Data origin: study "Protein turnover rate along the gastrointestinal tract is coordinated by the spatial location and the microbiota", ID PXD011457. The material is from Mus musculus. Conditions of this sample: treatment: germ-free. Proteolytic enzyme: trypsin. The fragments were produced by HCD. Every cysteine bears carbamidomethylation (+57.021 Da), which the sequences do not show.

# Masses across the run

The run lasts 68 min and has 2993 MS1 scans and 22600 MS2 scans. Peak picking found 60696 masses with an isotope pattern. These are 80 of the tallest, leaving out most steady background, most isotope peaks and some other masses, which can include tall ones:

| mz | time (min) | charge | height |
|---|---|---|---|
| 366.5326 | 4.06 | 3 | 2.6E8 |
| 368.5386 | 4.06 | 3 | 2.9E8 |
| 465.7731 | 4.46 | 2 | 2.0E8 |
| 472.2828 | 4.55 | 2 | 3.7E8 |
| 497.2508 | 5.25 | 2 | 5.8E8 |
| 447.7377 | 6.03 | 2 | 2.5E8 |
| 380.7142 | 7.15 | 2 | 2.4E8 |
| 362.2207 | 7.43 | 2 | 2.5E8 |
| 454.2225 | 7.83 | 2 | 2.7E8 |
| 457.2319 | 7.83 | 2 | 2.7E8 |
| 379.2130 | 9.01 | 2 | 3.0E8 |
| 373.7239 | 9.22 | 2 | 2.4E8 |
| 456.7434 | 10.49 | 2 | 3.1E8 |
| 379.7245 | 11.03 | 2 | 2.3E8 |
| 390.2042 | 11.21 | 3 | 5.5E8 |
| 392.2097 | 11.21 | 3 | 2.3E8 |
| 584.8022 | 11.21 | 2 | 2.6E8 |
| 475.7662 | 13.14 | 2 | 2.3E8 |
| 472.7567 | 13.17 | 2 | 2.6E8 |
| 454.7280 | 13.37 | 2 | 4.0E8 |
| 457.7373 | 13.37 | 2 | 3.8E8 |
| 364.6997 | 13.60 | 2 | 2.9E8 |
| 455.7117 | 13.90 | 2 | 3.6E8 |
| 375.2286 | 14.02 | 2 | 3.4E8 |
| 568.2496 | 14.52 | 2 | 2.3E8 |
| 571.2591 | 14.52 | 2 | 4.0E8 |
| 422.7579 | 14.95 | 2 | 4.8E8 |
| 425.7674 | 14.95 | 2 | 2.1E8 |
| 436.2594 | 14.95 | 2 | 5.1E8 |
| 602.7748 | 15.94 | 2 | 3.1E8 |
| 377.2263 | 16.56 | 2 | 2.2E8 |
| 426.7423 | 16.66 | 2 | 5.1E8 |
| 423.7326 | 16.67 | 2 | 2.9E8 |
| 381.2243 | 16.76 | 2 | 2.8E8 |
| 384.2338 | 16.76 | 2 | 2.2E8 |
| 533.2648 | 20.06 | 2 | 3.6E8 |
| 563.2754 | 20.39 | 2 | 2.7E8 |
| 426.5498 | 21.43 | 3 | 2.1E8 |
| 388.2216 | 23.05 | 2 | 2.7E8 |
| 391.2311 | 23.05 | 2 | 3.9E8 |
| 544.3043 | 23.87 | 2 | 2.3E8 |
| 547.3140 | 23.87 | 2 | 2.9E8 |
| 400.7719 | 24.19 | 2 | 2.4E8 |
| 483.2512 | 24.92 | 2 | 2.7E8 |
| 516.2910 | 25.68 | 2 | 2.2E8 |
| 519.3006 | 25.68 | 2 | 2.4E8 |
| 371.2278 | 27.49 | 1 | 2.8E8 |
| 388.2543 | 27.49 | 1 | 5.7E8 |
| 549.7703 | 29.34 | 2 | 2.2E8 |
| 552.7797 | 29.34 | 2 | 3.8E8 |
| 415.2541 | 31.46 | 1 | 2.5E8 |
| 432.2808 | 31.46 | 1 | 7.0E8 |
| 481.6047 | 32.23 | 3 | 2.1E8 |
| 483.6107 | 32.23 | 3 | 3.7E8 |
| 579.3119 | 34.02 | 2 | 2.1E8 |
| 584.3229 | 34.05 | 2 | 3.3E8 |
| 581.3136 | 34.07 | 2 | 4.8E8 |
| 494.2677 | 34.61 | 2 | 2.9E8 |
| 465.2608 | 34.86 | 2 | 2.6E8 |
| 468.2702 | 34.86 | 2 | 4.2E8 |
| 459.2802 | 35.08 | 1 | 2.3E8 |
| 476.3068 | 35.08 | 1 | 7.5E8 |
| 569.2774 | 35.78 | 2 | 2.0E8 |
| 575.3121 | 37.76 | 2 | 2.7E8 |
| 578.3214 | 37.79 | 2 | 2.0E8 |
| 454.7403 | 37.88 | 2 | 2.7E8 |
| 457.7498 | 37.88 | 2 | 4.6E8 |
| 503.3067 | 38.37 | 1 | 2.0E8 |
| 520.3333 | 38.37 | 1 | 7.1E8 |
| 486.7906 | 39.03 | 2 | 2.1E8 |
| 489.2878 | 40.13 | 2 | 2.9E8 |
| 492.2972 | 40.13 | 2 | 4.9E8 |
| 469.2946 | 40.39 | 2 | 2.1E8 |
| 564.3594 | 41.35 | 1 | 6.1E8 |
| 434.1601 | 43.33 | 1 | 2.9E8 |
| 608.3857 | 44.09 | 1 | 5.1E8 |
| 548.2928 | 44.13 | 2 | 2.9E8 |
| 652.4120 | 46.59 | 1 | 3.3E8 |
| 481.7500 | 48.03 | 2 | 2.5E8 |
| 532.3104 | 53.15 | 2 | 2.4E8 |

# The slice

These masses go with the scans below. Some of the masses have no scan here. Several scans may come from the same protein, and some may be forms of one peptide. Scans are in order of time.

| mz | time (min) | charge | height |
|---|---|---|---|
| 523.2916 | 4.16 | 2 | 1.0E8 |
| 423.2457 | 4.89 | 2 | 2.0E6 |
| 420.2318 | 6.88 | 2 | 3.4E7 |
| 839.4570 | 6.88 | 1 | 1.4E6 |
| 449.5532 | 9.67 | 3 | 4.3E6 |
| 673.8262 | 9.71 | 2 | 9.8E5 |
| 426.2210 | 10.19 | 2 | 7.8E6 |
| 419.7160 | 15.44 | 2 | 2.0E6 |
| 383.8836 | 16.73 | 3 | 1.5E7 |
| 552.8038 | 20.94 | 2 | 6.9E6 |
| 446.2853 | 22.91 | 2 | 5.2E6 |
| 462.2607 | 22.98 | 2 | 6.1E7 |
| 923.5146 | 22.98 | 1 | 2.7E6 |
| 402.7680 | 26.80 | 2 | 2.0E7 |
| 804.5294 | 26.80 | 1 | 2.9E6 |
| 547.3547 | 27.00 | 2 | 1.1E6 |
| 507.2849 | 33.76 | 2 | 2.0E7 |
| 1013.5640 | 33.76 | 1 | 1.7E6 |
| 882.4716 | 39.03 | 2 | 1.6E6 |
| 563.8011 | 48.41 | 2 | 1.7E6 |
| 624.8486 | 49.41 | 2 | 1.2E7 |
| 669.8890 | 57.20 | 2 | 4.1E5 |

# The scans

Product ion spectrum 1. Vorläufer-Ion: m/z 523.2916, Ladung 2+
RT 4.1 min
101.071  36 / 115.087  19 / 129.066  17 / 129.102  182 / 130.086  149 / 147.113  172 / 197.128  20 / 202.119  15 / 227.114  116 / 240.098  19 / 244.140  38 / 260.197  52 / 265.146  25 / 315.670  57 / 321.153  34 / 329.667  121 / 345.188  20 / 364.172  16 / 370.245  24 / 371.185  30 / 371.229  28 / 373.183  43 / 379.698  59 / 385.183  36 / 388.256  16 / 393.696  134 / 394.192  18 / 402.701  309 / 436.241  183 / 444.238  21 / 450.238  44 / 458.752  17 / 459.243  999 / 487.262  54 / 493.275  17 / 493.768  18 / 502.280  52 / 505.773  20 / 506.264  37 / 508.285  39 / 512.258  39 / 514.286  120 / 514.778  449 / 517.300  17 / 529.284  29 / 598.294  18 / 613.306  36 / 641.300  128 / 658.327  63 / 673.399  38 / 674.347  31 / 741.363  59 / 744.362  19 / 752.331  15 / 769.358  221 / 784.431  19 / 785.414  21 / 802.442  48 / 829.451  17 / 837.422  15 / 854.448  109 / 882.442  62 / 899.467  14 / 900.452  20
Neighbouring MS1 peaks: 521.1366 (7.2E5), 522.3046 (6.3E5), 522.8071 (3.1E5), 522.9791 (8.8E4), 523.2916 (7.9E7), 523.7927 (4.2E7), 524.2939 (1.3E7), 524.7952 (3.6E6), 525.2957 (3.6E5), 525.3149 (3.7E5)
ID: SREREQIK (99%)
Source protein: Keratin, type II cytoskeletal 1 (KRT1, P04264, Homo sapiens) (or a close relative), a common contaminant
Peaks accounted for:
  147.113 y1
  260.197 y2
  388.256 y3
  517.300 y4
  673.399 y5
  802.442 y6
  244.140 b2
  373.183 b3
  529.284 b4
  265.146 b4^2+
  658.327 b5
  329.667 b5^2+
  393.696 b6^2+
  899.467 b7
  450.238 b7^2+
  129.102 y1-H2O
  130.086 y1-NH3
  370.245 y3-H2O
  371.229 y3-NH3
  784.431 y6-H2O
  785.414 y6-NH3
  227.114 b2-NH3
  512.258 b4-NH3
  641.300 b5-NH3
  321.153 b5-NH3^2+
  769.358 b6-NH3
  385.183 b6-NH3^2+
  882.442 b7-NH3
  345.188 a3
  514.286 prec-H2O^2+
  514.778 prec-NH3^2+
  101.071 imm. Q

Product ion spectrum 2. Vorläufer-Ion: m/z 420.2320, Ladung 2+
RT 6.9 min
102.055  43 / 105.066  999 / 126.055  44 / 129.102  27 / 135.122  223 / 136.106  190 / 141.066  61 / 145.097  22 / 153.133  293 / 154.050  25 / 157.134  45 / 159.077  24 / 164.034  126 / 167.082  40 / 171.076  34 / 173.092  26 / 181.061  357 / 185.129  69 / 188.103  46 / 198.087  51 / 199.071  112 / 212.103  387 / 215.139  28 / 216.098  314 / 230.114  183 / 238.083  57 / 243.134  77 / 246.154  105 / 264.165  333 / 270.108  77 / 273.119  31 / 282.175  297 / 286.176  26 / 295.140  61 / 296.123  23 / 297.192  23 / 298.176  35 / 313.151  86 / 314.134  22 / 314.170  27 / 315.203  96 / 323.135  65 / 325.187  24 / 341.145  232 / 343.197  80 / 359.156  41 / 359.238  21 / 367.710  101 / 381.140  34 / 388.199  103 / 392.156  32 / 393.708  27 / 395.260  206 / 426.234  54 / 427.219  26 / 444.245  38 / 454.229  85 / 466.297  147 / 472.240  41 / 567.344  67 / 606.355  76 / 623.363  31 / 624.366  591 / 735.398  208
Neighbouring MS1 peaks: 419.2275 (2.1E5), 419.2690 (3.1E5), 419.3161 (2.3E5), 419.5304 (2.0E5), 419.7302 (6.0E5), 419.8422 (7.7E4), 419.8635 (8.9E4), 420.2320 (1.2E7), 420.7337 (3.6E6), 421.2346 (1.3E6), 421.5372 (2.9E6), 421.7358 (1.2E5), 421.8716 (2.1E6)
ID: SQGTALEK[Label:13C(6)] (99%)
Source protein: Malate dehydrogenase, cytoplasmic (Mdh1, P14152)
Peaks accounted for:
  153.133 y1
  282.175 y2
  395.260 y3
  466.297 y4
  567.344 y5
  624.366 y6
  216.098 b2
  273.119 b3
  135.122 y1-H2O
  136.106 y1-NH3
  264.165 y2-H2O
  606.355 y6-H2O
  735.398 y7-NH3
  367.710 y7-H2O^2+
  198.087 b2-H2O
  199.071 b2-NH3
  188.103 a2
  141.066 internal GT-H2O
  145.097 internal TA-CO
  157.134 internal AL-CO
  159.077 internal GT
  173.092 internal TA
  185.129 internal AL
  212.103 internal GTA-H2O
  215.139 internal LE-CO
  230.114 internal GTA
  243.134 internal LE
  286.176 internal TAL
  314.170 internal ALE
  343.197 internal GTAL
  102.055 imm. E

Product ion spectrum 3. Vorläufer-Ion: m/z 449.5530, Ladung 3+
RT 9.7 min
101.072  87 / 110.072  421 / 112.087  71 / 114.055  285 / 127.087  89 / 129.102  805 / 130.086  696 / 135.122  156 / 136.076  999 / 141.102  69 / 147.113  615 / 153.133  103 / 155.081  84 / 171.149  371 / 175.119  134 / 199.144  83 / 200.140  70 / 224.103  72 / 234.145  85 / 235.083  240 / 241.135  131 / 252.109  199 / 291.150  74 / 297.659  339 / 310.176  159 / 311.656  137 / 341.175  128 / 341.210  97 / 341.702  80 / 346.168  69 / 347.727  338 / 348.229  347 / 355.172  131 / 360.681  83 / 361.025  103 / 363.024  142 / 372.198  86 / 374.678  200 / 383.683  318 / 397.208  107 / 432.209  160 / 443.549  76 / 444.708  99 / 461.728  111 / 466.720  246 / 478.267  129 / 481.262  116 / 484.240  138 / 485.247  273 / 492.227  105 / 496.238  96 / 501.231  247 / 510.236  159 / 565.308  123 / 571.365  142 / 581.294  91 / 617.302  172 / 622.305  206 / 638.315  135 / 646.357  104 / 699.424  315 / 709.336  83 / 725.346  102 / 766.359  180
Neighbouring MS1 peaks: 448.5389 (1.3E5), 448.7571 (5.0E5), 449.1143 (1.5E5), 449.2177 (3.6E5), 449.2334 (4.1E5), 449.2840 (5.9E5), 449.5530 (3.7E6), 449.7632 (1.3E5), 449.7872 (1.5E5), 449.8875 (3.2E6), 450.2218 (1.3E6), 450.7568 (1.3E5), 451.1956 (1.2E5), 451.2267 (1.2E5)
ID: [Acetyl]-ASQRHSGPSSYK (99%)
Source protein: Four and a half LIM domains protein 1 (Fhl1, A2AEX8)
Peaks accounted for:
  147.113 y1
  310.176 y2
  397.208 y3
  484.240 y4
  581.294 y5
  291.150 y5^2+
  638.315 y6
  725.346 y7
  617.302 y11^2+
  114.055 b1
  485.247 b4
  622.305 b5
  311.656 b5^2+
  709.336 b6
  355.172 b6^2+
  766.359 b7
  383.683 b7^2+
  432.209 b8^2+
  129.102 y1-H2O
  130.086 y1-NH3
  346.168 b6-H2O^2+
  374.678 b7-H2O^2+
  466.720 b9-H2O^2+
  510.236 b10-H2O^2+
  443.549 prec-H2O^3+
  127.087 internal GP-CO
  155.081 internal GP
  372.198 internal SQR
  101.072 imm. Q
  110.072 imm. H
  112.087 imm. R-NH3
  136.076 imm. Y

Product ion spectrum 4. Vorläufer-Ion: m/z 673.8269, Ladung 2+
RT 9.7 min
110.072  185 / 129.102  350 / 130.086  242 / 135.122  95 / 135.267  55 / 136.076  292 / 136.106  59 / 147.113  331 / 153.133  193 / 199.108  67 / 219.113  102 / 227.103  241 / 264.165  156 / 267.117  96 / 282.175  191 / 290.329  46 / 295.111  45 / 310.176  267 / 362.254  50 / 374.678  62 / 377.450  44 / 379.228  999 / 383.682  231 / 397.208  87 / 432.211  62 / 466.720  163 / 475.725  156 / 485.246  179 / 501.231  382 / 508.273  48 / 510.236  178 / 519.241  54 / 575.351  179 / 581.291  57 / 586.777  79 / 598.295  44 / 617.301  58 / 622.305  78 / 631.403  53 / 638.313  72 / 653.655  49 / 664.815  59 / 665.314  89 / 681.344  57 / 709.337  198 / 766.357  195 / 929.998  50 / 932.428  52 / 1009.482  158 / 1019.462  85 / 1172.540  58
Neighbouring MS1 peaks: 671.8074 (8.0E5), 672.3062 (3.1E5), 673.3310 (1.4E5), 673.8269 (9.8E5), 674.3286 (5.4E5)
Same neutral mass as scan 3, in a different charge state and at about the same time. Shared peaks include that scan's b7^2+, b8^2+, y1, y2, y3, y5, y6 and y11^2+.
ID: [Acetyl]-ASQRHSGPSSYK (99%)
Source protein: Four and a half LIM domains protein 1 (Fhl1, A2AEX8)
Peaks accounted for:
  147.113 y1
  310.176 y2
  397.208 y3
  581.291 y5
  638.313 y6
  617.301 y11^2+
  485.246 b4
  622.305 b5
  709.337 b6
  766.357 b7
  383.682 b7^2+
  432.211 b8^2+
  475.725 b9^2+
  519.241 b10^2+
  129.102 y1-H2O
  130.086 y1-NH3
  374.678 b7-H2O^2+
  932.428 b9-H2O
  466.720 b9-H2O^2+
  1019.462 b10-H2O
  510.236 b10-H2O^2+
  681.344 a6
  664.815 prec-H2O^2+
  665.314 prec-NH3^2+
  110.072 imm. H
  136.076 imm. Y

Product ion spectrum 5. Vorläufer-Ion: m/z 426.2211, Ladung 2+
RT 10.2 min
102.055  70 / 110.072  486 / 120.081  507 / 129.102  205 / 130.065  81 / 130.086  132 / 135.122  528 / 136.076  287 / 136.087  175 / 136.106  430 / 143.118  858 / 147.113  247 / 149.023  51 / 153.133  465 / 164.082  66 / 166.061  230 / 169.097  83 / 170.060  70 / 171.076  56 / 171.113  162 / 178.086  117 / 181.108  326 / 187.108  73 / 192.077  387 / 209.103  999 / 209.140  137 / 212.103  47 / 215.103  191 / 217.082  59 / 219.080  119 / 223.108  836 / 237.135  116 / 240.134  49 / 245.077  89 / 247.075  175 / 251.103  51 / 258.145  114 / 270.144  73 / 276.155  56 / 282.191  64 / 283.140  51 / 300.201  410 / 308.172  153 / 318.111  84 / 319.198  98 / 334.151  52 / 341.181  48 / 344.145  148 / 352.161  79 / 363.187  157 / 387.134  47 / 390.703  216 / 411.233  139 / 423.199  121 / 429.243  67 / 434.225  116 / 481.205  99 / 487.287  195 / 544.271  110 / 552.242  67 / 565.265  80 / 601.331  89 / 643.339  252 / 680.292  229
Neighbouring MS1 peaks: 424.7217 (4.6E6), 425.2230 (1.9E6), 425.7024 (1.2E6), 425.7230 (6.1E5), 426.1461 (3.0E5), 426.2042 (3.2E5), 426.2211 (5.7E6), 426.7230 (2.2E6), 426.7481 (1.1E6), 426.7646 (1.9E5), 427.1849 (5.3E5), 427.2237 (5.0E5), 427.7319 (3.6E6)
ID: AHVDEFK[Label:13C(6)] (99%)
Source protein: UTP--glucose-1-phosphate uridylyltransferase (Ugp2, Q91ZJ5)
Peaks accounted for:
  153.133 y1
  300.201 y2
  429.243 y3
  544.271 y4
  643.339 y5
  390.703 y6^2+
  209.103 b2
  308.172 b3
  423.199 b4
  212.103 b4^2+
  552.242 b5
  135.122 y1-H2O
  136.106 y1-NH3
  282.191 y2-H2O
  411.233 y3-H2O
  181.108 a2
  344.145 internal VDE
  352.161 internal HVD
  481.205 internal HVDE
  102.055 imm. E
  110.072 imm. H
  120.081 imm. F

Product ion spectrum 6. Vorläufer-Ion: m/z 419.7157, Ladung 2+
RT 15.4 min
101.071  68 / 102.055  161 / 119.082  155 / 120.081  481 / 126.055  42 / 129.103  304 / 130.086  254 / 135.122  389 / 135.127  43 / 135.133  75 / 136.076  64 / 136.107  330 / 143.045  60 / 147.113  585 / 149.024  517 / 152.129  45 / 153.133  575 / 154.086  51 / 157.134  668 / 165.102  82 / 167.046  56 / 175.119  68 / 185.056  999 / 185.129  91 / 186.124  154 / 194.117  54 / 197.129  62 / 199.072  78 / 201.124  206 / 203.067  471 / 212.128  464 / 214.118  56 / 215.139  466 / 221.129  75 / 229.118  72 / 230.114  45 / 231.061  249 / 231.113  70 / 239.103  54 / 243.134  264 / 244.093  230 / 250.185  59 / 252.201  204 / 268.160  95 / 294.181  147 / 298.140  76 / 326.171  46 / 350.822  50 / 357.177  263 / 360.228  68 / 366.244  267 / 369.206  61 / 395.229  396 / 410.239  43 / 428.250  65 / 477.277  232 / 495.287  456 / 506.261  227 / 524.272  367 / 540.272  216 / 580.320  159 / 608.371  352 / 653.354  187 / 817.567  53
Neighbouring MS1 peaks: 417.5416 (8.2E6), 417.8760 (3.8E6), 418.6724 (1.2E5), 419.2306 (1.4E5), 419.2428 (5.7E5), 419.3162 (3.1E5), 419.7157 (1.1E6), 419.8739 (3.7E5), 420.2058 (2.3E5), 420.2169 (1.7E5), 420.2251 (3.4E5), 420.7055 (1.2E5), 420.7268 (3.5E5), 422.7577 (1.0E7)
ID: DDLENVK[Label:13C(6)] (99%)
Source protein: Integrin beta-1 (Itgb1, P09055)
Peaks accounted for:
  153.133 y1
  252.201 y2
  366.244 y3
  495.287 y4
  608.371 y5
  231.061 b2
  135.122 y1-H2O
  136.107 y1-NH3
  477.277 y4-H2O
  203.067 a2
  357.177 internal LEN
  102.055 imm. E

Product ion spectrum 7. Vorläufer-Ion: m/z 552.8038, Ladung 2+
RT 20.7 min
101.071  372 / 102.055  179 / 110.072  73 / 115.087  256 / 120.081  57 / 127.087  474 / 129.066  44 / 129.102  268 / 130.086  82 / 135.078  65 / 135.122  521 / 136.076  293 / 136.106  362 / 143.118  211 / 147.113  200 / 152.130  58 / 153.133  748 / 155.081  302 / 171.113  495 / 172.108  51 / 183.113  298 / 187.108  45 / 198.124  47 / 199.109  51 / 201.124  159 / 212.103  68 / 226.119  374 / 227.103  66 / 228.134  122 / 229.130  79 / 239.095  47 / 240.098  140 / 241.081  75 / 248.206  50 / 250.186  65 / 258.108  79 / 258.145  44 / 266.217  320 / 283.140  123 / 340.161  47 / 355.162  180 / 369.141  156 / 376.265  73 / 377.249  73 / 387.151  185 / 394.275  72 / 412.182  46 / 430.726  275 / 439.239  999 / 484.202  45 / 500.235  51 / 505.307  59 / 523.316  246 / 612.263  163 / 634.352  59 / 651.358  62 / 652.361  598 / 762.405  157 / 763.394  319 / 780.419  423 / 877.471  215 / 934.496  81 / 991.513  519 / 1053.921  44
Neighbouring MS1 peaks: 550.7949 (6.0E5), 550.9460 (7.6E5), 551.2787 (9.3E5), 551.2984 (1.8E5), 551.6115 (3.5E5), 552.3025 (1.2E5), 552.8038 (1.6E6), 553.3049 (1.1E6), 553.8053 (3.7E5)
ID: LGGPQEEQIK[Label:13C(6)] (99%)
Source protein: Transaldolase (Taldo1, Q93092)
Peaks accounted for:
  153.133 y1
  266.217 y2
  394.275 y3
  523.316 y4
  652.361 y5
  780.419 y6
  877.471 y7
  439.239 y7^2+
  934.496 y8
  991.513 y9
  171.113 b2
  228.134 b3
  135.122 y1-H2O
  136.106 y1-NH3
  248.206 y2-H2O
  376.265 y3-H2O
  377.249 y3-NH3
  505.307 y4-H2O
  634.352 y5-H2O
  762.405 y6-H2O
  763.394 y6-NH3
  430.726 y7-NH3^2+
  143.118 a2
  127.087 internal GP-CO
  155.081 internal GP
  198.124 internal PQ-CO
  212.103 internal GGP
  226.119 internal PQ
  240.098 internal QE-H2O
  258.108 internal QE
  283.140 internal GPQ
  340.161 internal GGPQ
  355.162 internal PQE
  369.141 internal QEE-H2O
  387.151 internal QEE
  412.182 internal GPQE
  484.202 internal PQEE
  500.235 internal EEQI
  612.263 internal PQEEQ
  101.071 imm. Q
  102.055 imm. E

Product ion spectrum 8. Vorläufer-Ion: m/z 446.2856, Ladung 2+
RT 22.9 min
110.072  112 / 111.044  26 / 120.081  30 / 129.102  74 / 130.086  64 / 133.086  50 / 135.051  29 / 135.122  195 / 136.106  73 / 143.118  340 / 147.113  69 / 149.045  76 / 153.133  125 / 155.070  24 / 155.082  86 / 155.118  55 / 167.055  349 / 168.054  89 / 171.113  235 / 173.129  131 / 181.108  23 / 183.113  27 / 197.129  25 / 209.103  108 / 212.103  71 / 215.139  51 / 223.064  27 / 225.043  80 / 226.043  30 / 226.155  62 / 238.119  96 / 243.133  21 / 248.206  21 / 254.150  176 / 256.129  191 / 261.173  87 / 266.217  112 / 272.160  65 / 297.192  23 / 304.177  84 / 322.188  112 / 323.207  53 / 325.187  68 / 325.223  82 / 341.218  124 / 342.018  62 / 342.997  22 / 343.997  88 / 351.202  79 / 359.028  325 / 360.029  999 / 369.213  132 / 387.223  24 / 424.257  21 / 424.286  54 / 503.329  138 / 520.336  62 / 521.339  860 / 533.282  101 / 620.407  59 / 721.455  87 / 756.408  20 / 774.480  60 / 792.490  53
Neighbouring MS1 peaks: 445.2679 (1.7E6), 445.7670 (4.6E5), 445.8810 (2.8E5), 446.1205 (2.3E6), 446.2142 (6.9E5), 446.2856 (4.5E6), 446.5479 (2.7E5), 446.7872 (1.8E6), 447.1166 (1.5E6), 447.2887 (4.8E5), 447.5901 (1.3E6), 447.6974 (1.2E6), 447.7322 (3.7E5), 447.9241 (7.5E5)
ID: VATVPGTLK[Label:13C(6)] (99%)
Source protein: Large ribosomal subunit protein uL30 (Rpl7, P14148)
Peaks accounted for:
  153.133 y1
  266.217 y2
  424.286 y4
  521.339 y5
  261.173 y5^2+
  620.407 y6
  721.455 y7
  792.490 y8
  171.113 b2
  272.160 b3
  135.122 y1-H2O
  136.106 y1-NH3
  248.206 y2-H2O
  503.329 y5-H2O
  774.480 y8-H2O
  254.150 b3-H2O
  143.118 a2
  238.119 internal PGT-H2O
  256.129 internal PGT
  369.213 internal ATVP

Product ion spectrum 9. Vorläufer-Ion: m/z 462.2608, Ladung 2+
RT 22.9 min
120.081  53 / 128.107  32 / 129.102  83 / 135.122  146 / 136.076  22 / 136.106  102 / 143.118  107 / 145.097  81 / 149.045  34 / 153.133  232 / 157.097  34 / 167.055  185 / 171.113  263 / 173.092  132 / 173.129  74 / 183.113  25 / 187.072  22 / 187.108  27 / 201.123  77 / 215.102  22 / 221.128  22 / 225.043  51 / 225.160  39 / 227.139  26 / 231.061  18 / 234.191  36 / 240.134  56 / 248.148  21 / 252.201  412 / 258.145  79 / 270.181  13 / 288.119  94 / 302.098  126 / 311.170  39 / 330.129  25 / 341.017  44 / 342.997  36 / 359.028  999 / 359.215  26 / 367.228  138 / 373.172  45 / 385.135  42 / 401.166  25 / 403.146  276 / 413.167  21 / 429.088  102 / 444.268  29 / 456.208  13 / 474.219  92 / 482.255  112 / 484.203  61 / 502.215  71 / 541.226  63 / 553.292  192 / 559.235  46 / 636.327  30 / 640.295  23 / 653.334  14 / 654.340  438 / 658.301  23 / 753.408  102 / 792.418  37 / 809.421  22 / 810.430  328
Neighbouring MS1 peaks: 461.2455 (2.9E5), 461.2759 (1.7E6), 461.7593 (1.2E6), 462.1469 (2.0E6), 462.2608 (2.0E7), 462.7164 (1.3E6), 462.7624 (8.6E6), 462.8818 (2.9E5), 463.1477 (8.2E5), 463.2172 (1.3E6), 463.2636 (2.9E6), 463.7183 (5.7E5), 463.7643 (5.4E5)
ID: LGVTADDVK[Label:13C(6)] (99%)
Source protein: Malate dehydrogenase, cytoplasmic (Mdh1, P14152)
Peaks accounted for:
  153.133 y1
  252.201 y2
  367.228 y3
  482.255 y4
  553.292 y5
  654.340 y6
  753.408 y7
  810.430 y8
  171.113 b2
  270.181 b3
  135.122 y1-H2O
  136.106 y1-NH3
  234.191 y2-H2O
  636.327 y6-H2O
  792.418 y8-H2O
  143.118 a2
  129.102 internal GV-CO
  145.097 internal TA-CO
  157.097 internal GV
  173.092 internal TA
  173.129 internal VT-CO
  183.113 internal VT-H2O
  187.072 internal AD
  187.108 internal DV-CO
  201.123 internal VT
  215.102 internal DV
  231.061 internal DD
  240.134 internal GVT-H2O
  258.145 internal GVT
  288.119 internal TAD
  302.098 internal ADD
  330.129 internal DDV
  401.166 internal ADDV
  403.146 internal TADD

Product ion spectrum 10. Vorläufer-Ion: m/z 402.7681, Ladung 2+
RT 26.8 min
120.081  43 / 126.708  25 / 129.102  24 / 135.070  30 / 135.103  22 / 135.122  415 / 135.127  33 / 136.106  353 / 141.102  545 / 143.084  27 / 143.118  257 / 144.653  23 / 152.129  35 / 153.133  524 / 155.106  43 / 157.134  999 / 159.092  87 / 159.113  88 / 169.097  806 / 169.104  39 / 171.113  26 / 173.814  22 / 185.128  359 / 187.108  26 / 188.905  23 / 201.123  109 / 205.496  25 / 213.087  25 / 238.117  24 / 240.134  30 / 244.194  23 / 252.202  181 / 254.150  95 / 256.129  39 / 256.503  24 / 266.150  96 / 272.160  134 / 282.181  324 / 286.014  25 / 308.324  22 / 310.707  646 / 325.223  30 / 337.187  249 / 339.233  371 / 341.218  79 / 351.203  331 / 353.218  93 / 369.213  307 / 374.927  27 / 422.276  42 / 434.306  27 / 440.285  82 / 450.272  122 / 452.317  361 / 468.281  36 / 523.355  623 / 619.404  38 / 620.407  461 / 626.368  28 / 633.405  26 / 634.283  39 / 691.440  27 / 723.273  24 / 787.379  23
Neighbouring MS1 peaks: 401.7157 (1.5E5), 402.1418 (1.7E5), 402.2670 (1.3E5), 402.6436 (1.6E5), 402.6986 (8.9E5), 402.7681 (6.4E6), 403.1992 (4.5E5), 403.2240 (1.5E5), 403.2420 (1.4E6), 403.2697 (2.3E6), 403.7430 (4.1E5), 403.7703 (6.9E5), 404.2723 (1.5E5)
ID: LAPALSVK[Label:13C(6)] (99%)
Source protein: Transaldolase (Taldo1, Q93092)
Peaks accounted for:
  153.133 y1
  252.202 y2
  339.233 y3
  452.317 y4
  523.355 y5
  620.407 y6
  310.707 y6^2+
  691.440 y7
  185.128 b2
  282.181 b3
  353.218 b4
  135.122 y1-H2O
  136.106 y1-NH3
  434.306 y4-H2O
  157.134 a2
  325.223 a4
  141.102 internal AP-CO
  159.113 internal SV-CO
  169.097 internal AP
  187.108 internal SV
  201.123 internal LS
  240.134 internal APA
  254.150 internal ALS-H2O
  272.160 internal ALS
  369.213 internal PALS
  468.281 internal PALSV

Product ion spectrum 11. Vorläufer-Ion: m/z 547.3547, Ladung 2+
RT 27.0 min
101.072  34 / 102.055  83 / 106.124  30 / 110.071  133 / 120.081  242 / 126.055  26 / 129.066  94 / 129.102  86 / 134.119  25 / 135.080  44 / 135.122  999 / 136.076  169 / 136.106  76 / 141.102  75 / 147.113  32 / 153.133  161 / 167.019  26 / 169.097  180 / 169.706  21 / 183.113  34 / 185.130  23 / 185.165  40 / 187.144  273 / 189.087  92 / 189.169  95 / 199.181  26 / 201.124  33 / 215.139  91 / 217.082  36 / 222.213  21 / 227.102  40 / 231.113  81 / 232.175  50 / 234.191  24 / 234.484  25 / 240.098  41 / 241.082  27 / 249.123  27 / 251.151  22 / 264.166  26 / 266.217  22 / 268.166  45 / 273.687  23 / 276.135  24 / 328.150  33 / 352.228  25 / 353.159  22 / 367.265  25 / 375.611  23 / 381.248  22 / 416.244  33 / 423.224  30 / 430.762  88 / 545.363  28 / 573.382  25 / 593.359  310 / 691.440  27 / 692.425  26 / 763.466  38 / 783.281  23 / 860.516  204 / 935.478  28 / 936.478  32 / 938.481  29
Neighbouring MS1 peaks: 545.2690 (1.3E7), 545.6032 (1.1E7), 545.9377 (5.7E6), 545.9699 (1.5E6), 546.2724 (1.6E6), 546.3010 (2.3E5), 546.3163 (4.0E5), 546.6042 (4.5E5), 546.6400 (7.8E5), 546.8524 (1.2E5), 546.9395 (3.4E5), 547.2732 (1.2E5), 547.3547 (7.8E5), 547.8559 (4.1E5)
ID: K[Label:13C(6)]VPAVPETLK[Label:13C(6)] (99%)
Source protein: Large ribosomal subunit protein uL30 (Rpl7, P14148)
Peaks accounted for:
  153.133 y1
  266.217 y2
  367.265 y3
  593.359 y5
  692.425 y6
  763.466 y7
  860.516 y8
  430.762 y8^2+
  234.191 b2
  135.122 y1-H2O
  136.106 y1-NH3
  268.166 internal VPA
  328.150 internal PET
  102.055 imm. E

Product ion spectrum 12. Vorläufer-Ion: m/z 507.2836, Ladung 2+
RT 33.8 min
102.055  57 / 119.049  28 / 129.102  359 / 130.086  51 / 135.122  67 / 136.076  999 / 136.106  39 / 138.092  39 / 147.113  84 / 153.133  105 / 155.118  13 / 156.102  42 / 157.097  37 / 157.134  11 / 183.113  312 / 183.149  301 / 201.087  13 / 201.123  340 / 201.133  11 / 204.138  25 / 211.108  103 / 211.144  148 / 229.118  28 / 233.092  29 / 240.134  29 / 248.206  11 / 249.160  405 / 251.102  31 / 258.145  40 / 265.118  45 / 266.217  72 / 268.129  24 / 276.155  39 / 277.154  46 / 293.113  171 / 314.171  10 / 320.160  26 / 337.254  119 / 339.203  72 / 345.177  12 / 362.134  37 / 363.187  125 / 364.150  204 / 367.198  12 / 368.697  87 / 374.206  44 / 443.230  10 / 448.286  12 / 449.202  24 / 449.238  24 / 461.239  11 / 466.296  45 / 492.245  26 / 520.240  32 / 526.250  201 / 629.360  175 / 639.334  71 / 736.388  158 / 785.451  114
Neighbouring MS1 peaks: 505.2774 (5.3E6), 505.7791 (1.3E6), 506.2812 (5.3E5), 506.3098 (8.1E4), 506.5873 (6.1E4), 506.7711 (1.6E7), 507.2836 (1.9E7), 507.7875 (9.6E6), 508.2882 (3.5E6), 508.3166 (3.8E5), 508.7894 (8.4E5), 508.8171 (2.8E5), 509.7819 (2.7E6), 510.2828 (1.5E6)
ID: EVGVYEALK[Label:13C(6)] (99%)
Source protein: Malate dehydrogenase, cytoplasmic (Mdh1, P14152)
Peaks accounted for:
  153.133 y1
  266.217 y2
  337.254 y3
  466.296 y4
  629.360 y5
  785.451 y7
  229.118 b2
  135.122 y1-H2O
  136.106 y1-NH3
  248.206 y2-H2O
  448.286 y4-H2O
  211.108 b2-H2O
  268.129 b3-H2O
  367.198 b4-H2O
  102.055 a1
  201.123 a2
  258.145 a3
  314.171 internal EAL
  320.160 internal GVY
  364.150 internal YEA
  449.202 internal GVYE
  136.076 imm. Y

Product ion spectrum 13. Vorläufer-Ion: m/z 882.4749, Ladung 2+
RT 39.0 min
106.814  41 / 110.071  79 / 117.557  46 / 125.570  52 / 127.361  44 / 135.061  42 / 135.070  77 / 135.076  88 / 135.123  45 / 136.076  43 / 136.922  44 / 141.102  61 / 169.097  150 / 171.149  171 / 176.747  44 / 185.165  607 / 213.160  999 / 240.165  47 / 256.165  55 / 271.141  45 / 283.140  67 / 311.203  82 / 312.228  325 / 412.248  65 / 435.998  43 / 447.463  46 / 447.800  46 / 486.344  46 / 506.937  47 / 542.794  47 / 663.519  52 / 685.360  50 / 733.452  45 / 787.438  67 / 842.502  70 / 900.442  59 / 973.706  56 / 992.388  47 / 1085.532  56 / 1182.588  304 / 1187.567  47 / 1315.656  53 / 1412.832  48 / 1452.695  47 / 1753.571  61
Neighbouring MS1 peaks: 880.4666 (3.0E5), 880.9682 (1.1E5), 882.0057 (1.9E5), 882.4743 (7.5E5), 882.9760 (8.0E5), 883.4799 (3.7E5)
ID: VIVVGNPANTNCLTASK[Label:13C(6)] (99%)
Source protein: Malate dehydrogenase, cytoplasmic (Mdh1, P14152)
Peaks accounted for:
  240.165 y2
  311.203 y3
  412.248 y4
  685.360 y6
  900.442 y8
  1085.532 y10
  1182.588 y11
  1452.695 y14
  213.160 b2
  312.228 b3
  135.123 y1-H2O
  185.165 a2
  141.102 internal PA-CO
  169.097 internal PA
  256.165 internal VVG
  271.141 internal VGN
  283.140 internal NPA

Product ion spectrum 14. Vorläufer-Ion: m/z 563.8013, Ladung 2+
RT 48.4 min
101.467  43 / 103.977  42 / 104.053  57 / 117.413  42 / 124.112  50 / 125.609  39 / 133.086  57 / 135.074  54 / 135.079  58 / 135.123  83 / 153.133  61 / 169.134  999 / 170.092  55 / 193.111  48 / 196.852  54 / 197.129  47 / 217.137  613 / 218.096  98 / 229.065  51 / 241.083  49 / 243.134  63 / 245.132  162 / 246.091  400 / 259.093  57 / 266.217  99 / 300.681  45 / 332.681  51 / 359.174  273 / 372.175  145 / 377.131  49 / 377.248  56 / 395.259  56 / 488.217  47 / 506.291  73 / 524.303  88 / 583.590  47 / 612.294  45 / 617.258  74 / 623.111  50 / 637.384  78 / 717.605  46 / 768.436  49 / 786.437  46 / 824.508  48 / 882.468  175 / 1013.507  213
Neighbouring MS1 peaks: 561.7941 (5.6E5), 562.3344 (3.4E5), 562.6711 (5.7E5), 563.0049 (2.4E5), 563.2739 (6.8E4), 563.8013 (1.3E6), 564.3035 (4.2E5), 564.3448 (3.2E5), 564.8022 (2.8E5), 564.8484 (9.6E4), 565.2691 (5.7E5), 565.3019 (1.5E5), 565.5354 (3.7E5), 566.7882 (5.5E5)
ID: IMNMIEEIK[Label:13C(6)] (99%)
Source protein: BAR/IMD domain-containing adapter protein 2-like 1 (Baiap2l1, Q9DBJ3)
Peaks accounted for:
  153.133 y1
  266.217 y2
  395.259 y3
  524.303 y4
  637.384 y5
  882.468 y7
  1013.507 y8
  245.132 b2
  359.174 b3
  135.123 y1-H2O
  377.248 y3-H2O
  506.291 y4-H2O
  217.137 a2
  372.175 internal IEE
  377.131 internal MNM
  488.217 internal NMIE
  104.053 imm. M

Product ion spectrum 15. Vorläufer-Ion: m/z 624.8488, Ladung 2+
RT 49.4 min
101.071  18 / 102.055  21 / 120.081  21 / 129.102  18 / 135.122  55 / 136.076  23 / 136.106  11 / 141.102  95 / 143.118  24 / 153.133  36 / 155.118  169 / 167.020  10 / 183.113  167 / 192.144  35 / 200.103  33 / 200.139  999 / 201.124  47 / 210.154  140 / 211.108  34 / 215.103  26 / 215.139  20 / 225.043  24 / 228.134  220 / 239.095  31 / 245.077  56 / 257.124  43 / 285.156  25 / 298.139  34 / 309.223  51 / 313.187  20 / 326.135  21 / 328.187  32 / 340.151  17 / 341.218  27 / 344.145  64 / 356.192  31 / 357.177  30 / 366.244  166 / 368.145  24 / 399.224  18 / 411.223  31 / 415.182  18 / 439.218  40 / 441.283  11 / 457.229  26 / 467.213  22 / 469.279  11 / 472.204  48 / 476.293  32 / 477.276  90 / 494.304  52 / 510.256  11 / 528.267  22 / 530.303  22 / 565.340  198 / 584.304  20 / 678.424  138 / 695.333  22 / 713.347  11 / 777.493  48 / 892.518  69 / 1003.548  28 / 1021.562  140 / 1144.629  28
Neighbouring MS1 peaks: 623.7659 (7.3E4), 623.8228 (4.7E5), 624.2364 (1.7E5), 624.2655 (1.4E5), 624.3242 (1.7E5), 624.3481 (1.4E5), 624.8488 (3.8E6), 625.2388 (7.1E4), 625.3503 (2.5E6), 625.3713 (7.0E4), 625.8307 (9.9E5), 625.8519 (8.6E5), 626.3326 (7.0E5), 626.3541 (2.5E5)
ID: NIEDVIAQGVGK[Label:13C(6)] (99%)
Source protein: Large ribosomal subunit protein P2 (Rplp2, P99027)
Peaks accounted for:
  153.133 y1
  210.154 y2
  309.223 y3
  366.244 y4
  494.304 y5
  565.340 y6
  678.424 y7
  777.493 y8
  892.518 y9
  1021.562 y10
  228.134 b2
  357.177 b3
  472.204 b4
  135.122 y1-H2O
  136.106 y1-NH3
  192.144 y2-H2O
  477.276 y5-NH3
  1003.548 y10-H2O
  211.108 b2-NH3
  340.151 b3-NH3
  200.139 a2
  200.103 internal AQ
  215.103 internal DV
  245.077 internal ED
  257.124 internal AQG
  285.156 internal QGV
  313.187 internal IAQ
  326.135 internal EDV-H2O
  328.187 internal DVI
  344.145 internal EDV
  356.192 internal AQGV
  399.224 internal DVIA
  457.229 internal IEDV
  101.071 imm. Q
  102.055 imm. E

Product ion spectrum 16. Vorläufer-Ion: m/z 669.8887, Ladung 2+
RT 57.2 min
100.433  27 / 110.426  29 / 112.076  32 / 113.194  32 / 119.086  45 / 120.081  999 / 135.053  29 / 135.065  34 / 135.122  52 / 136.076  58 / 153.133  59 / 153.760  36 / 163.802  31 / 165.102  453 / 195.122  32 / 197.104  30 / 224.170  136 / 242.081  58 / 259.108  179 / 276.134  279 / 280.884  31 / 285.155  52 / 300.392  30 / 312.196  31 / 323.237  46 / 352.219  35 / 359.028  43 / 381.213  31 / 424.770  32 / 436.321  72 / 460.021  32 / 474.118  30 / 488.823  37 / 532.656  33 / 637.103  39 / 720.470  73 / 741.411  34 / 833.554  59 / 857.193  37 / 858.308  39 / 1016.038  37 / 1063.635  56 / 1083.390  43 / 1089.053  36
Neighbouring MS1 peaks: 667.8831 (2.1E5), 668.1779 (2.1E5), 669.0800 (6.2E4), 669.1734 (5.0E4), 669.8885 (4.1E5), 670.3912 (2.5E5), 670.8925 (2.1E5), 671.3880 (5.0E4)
ID: FQTELGNLLVAK[Label:13C(6)] (99%)
Source protein: Guanylate-binding protein 2 (Gbp2, Q9Z0E6)
Peaks accounted for:
  153.133 y1
  224.170 y2
  323.237 y3
  436.321 y4
  720.470 y7
  833.554 y8
  1063.635 y10
  276.134 b2
  135.122 y1-H2O
  259.108 b2-NH3
  285.155 internal LGN
  120.081 imm. F

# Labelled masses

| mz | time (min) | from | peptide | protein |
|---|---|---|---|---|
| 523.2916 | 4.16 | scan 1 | SREREQIK | KRT1 of Homo sapiens (or a close relative), a contaminant |
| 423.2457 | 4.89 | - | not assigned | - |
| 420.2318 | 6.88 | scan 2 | SQGTALEK[Label:13C(6)] | Mdh1 |
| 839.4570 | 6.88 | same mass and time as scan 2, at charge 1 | SQGTALEK[Label:13C(6)] | Mdh1 |
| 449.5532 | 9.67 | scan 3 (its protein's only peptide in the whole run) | [Acetyl]-ASQRHSGPSSYK | Fhl1 (rests on one peptide) |
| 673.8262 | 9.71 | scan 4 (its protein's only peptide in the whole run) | [Acetyl]-ASQRHSGPSSYK | Fhl1 (rests on one peptide) |
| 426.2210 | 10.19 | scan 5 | AHVDEFK[Label:13C(6)] | Ugp2 |
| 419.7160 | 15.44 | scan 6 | DDLENVK[Label:13C(6)] | Itgb1 |
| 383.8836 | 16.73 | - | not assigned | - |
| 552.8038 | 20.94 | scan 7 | LGGPQEEQIK[Label:13C(6)] | Taldo1 |
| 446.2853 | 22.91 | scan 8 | VATVPGTLK[Label:13C(6)] | Rpl7 |
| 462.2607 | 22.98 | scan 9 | LGVTADDVK[Label:13C(6)] | Mdh1 |
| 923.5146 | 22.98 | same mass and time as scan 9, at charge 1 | LGVTADDVK[Label:13C(6)] | Mdh1 |
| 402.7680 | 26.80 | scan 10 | LAPALSVK[Label:13C(6)] | Taldo1 |
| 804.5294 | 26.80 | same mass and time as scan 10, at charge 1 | LAPALSVK[Label:13C(6)] | Taldo1 |
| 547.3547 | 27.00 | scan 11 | K[Label:13C(6)]VPAVPETLK[Label:13C(6)] | Rpl7 |
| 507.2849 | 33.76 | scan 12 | EVGVYEALK[Label:13C(6)] | Mdh1 |
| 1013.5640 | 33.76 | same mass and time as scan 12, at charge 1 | EVGVYEALK[Label:13C(6)] | Mdh1 |
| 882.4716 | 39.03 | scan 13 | VIVVGNPANTNCLTASK[Label:13C(6)] | Mdh1 |
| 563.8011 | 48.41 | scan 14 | IMNMIEEIK[Label:13C(6)] | Baiap2l1 |
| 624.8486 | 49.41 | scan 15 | NIEDVIAQGVGK[Label:13C(6)] | Rplp2 |
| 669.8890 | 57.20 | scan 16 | FQTELGNLLVAK[Label:13C(6)] | Gbp2 |

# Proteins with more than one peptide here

- Scans 2, 9, 12 and 13: 4 peptides of Malate dehydrogenase, cytoplasmic (Mdh1, P14152). These scans cover residues 111-118, 126-142, 171-179 and 206-214 of its 334 residues.
- Scans 7 and 10: 2 peptides of Transaldolase (Taldo1, Q93092). These scans cover residues 72-81 and 270-277 of its 337 residues.
- Scans 8 and 11: 2 peptides of Large ribosomal subunit protein uL30 (Rpl7, P14148). These scans cover residues 11-19 and 32-41 of its 270 residues.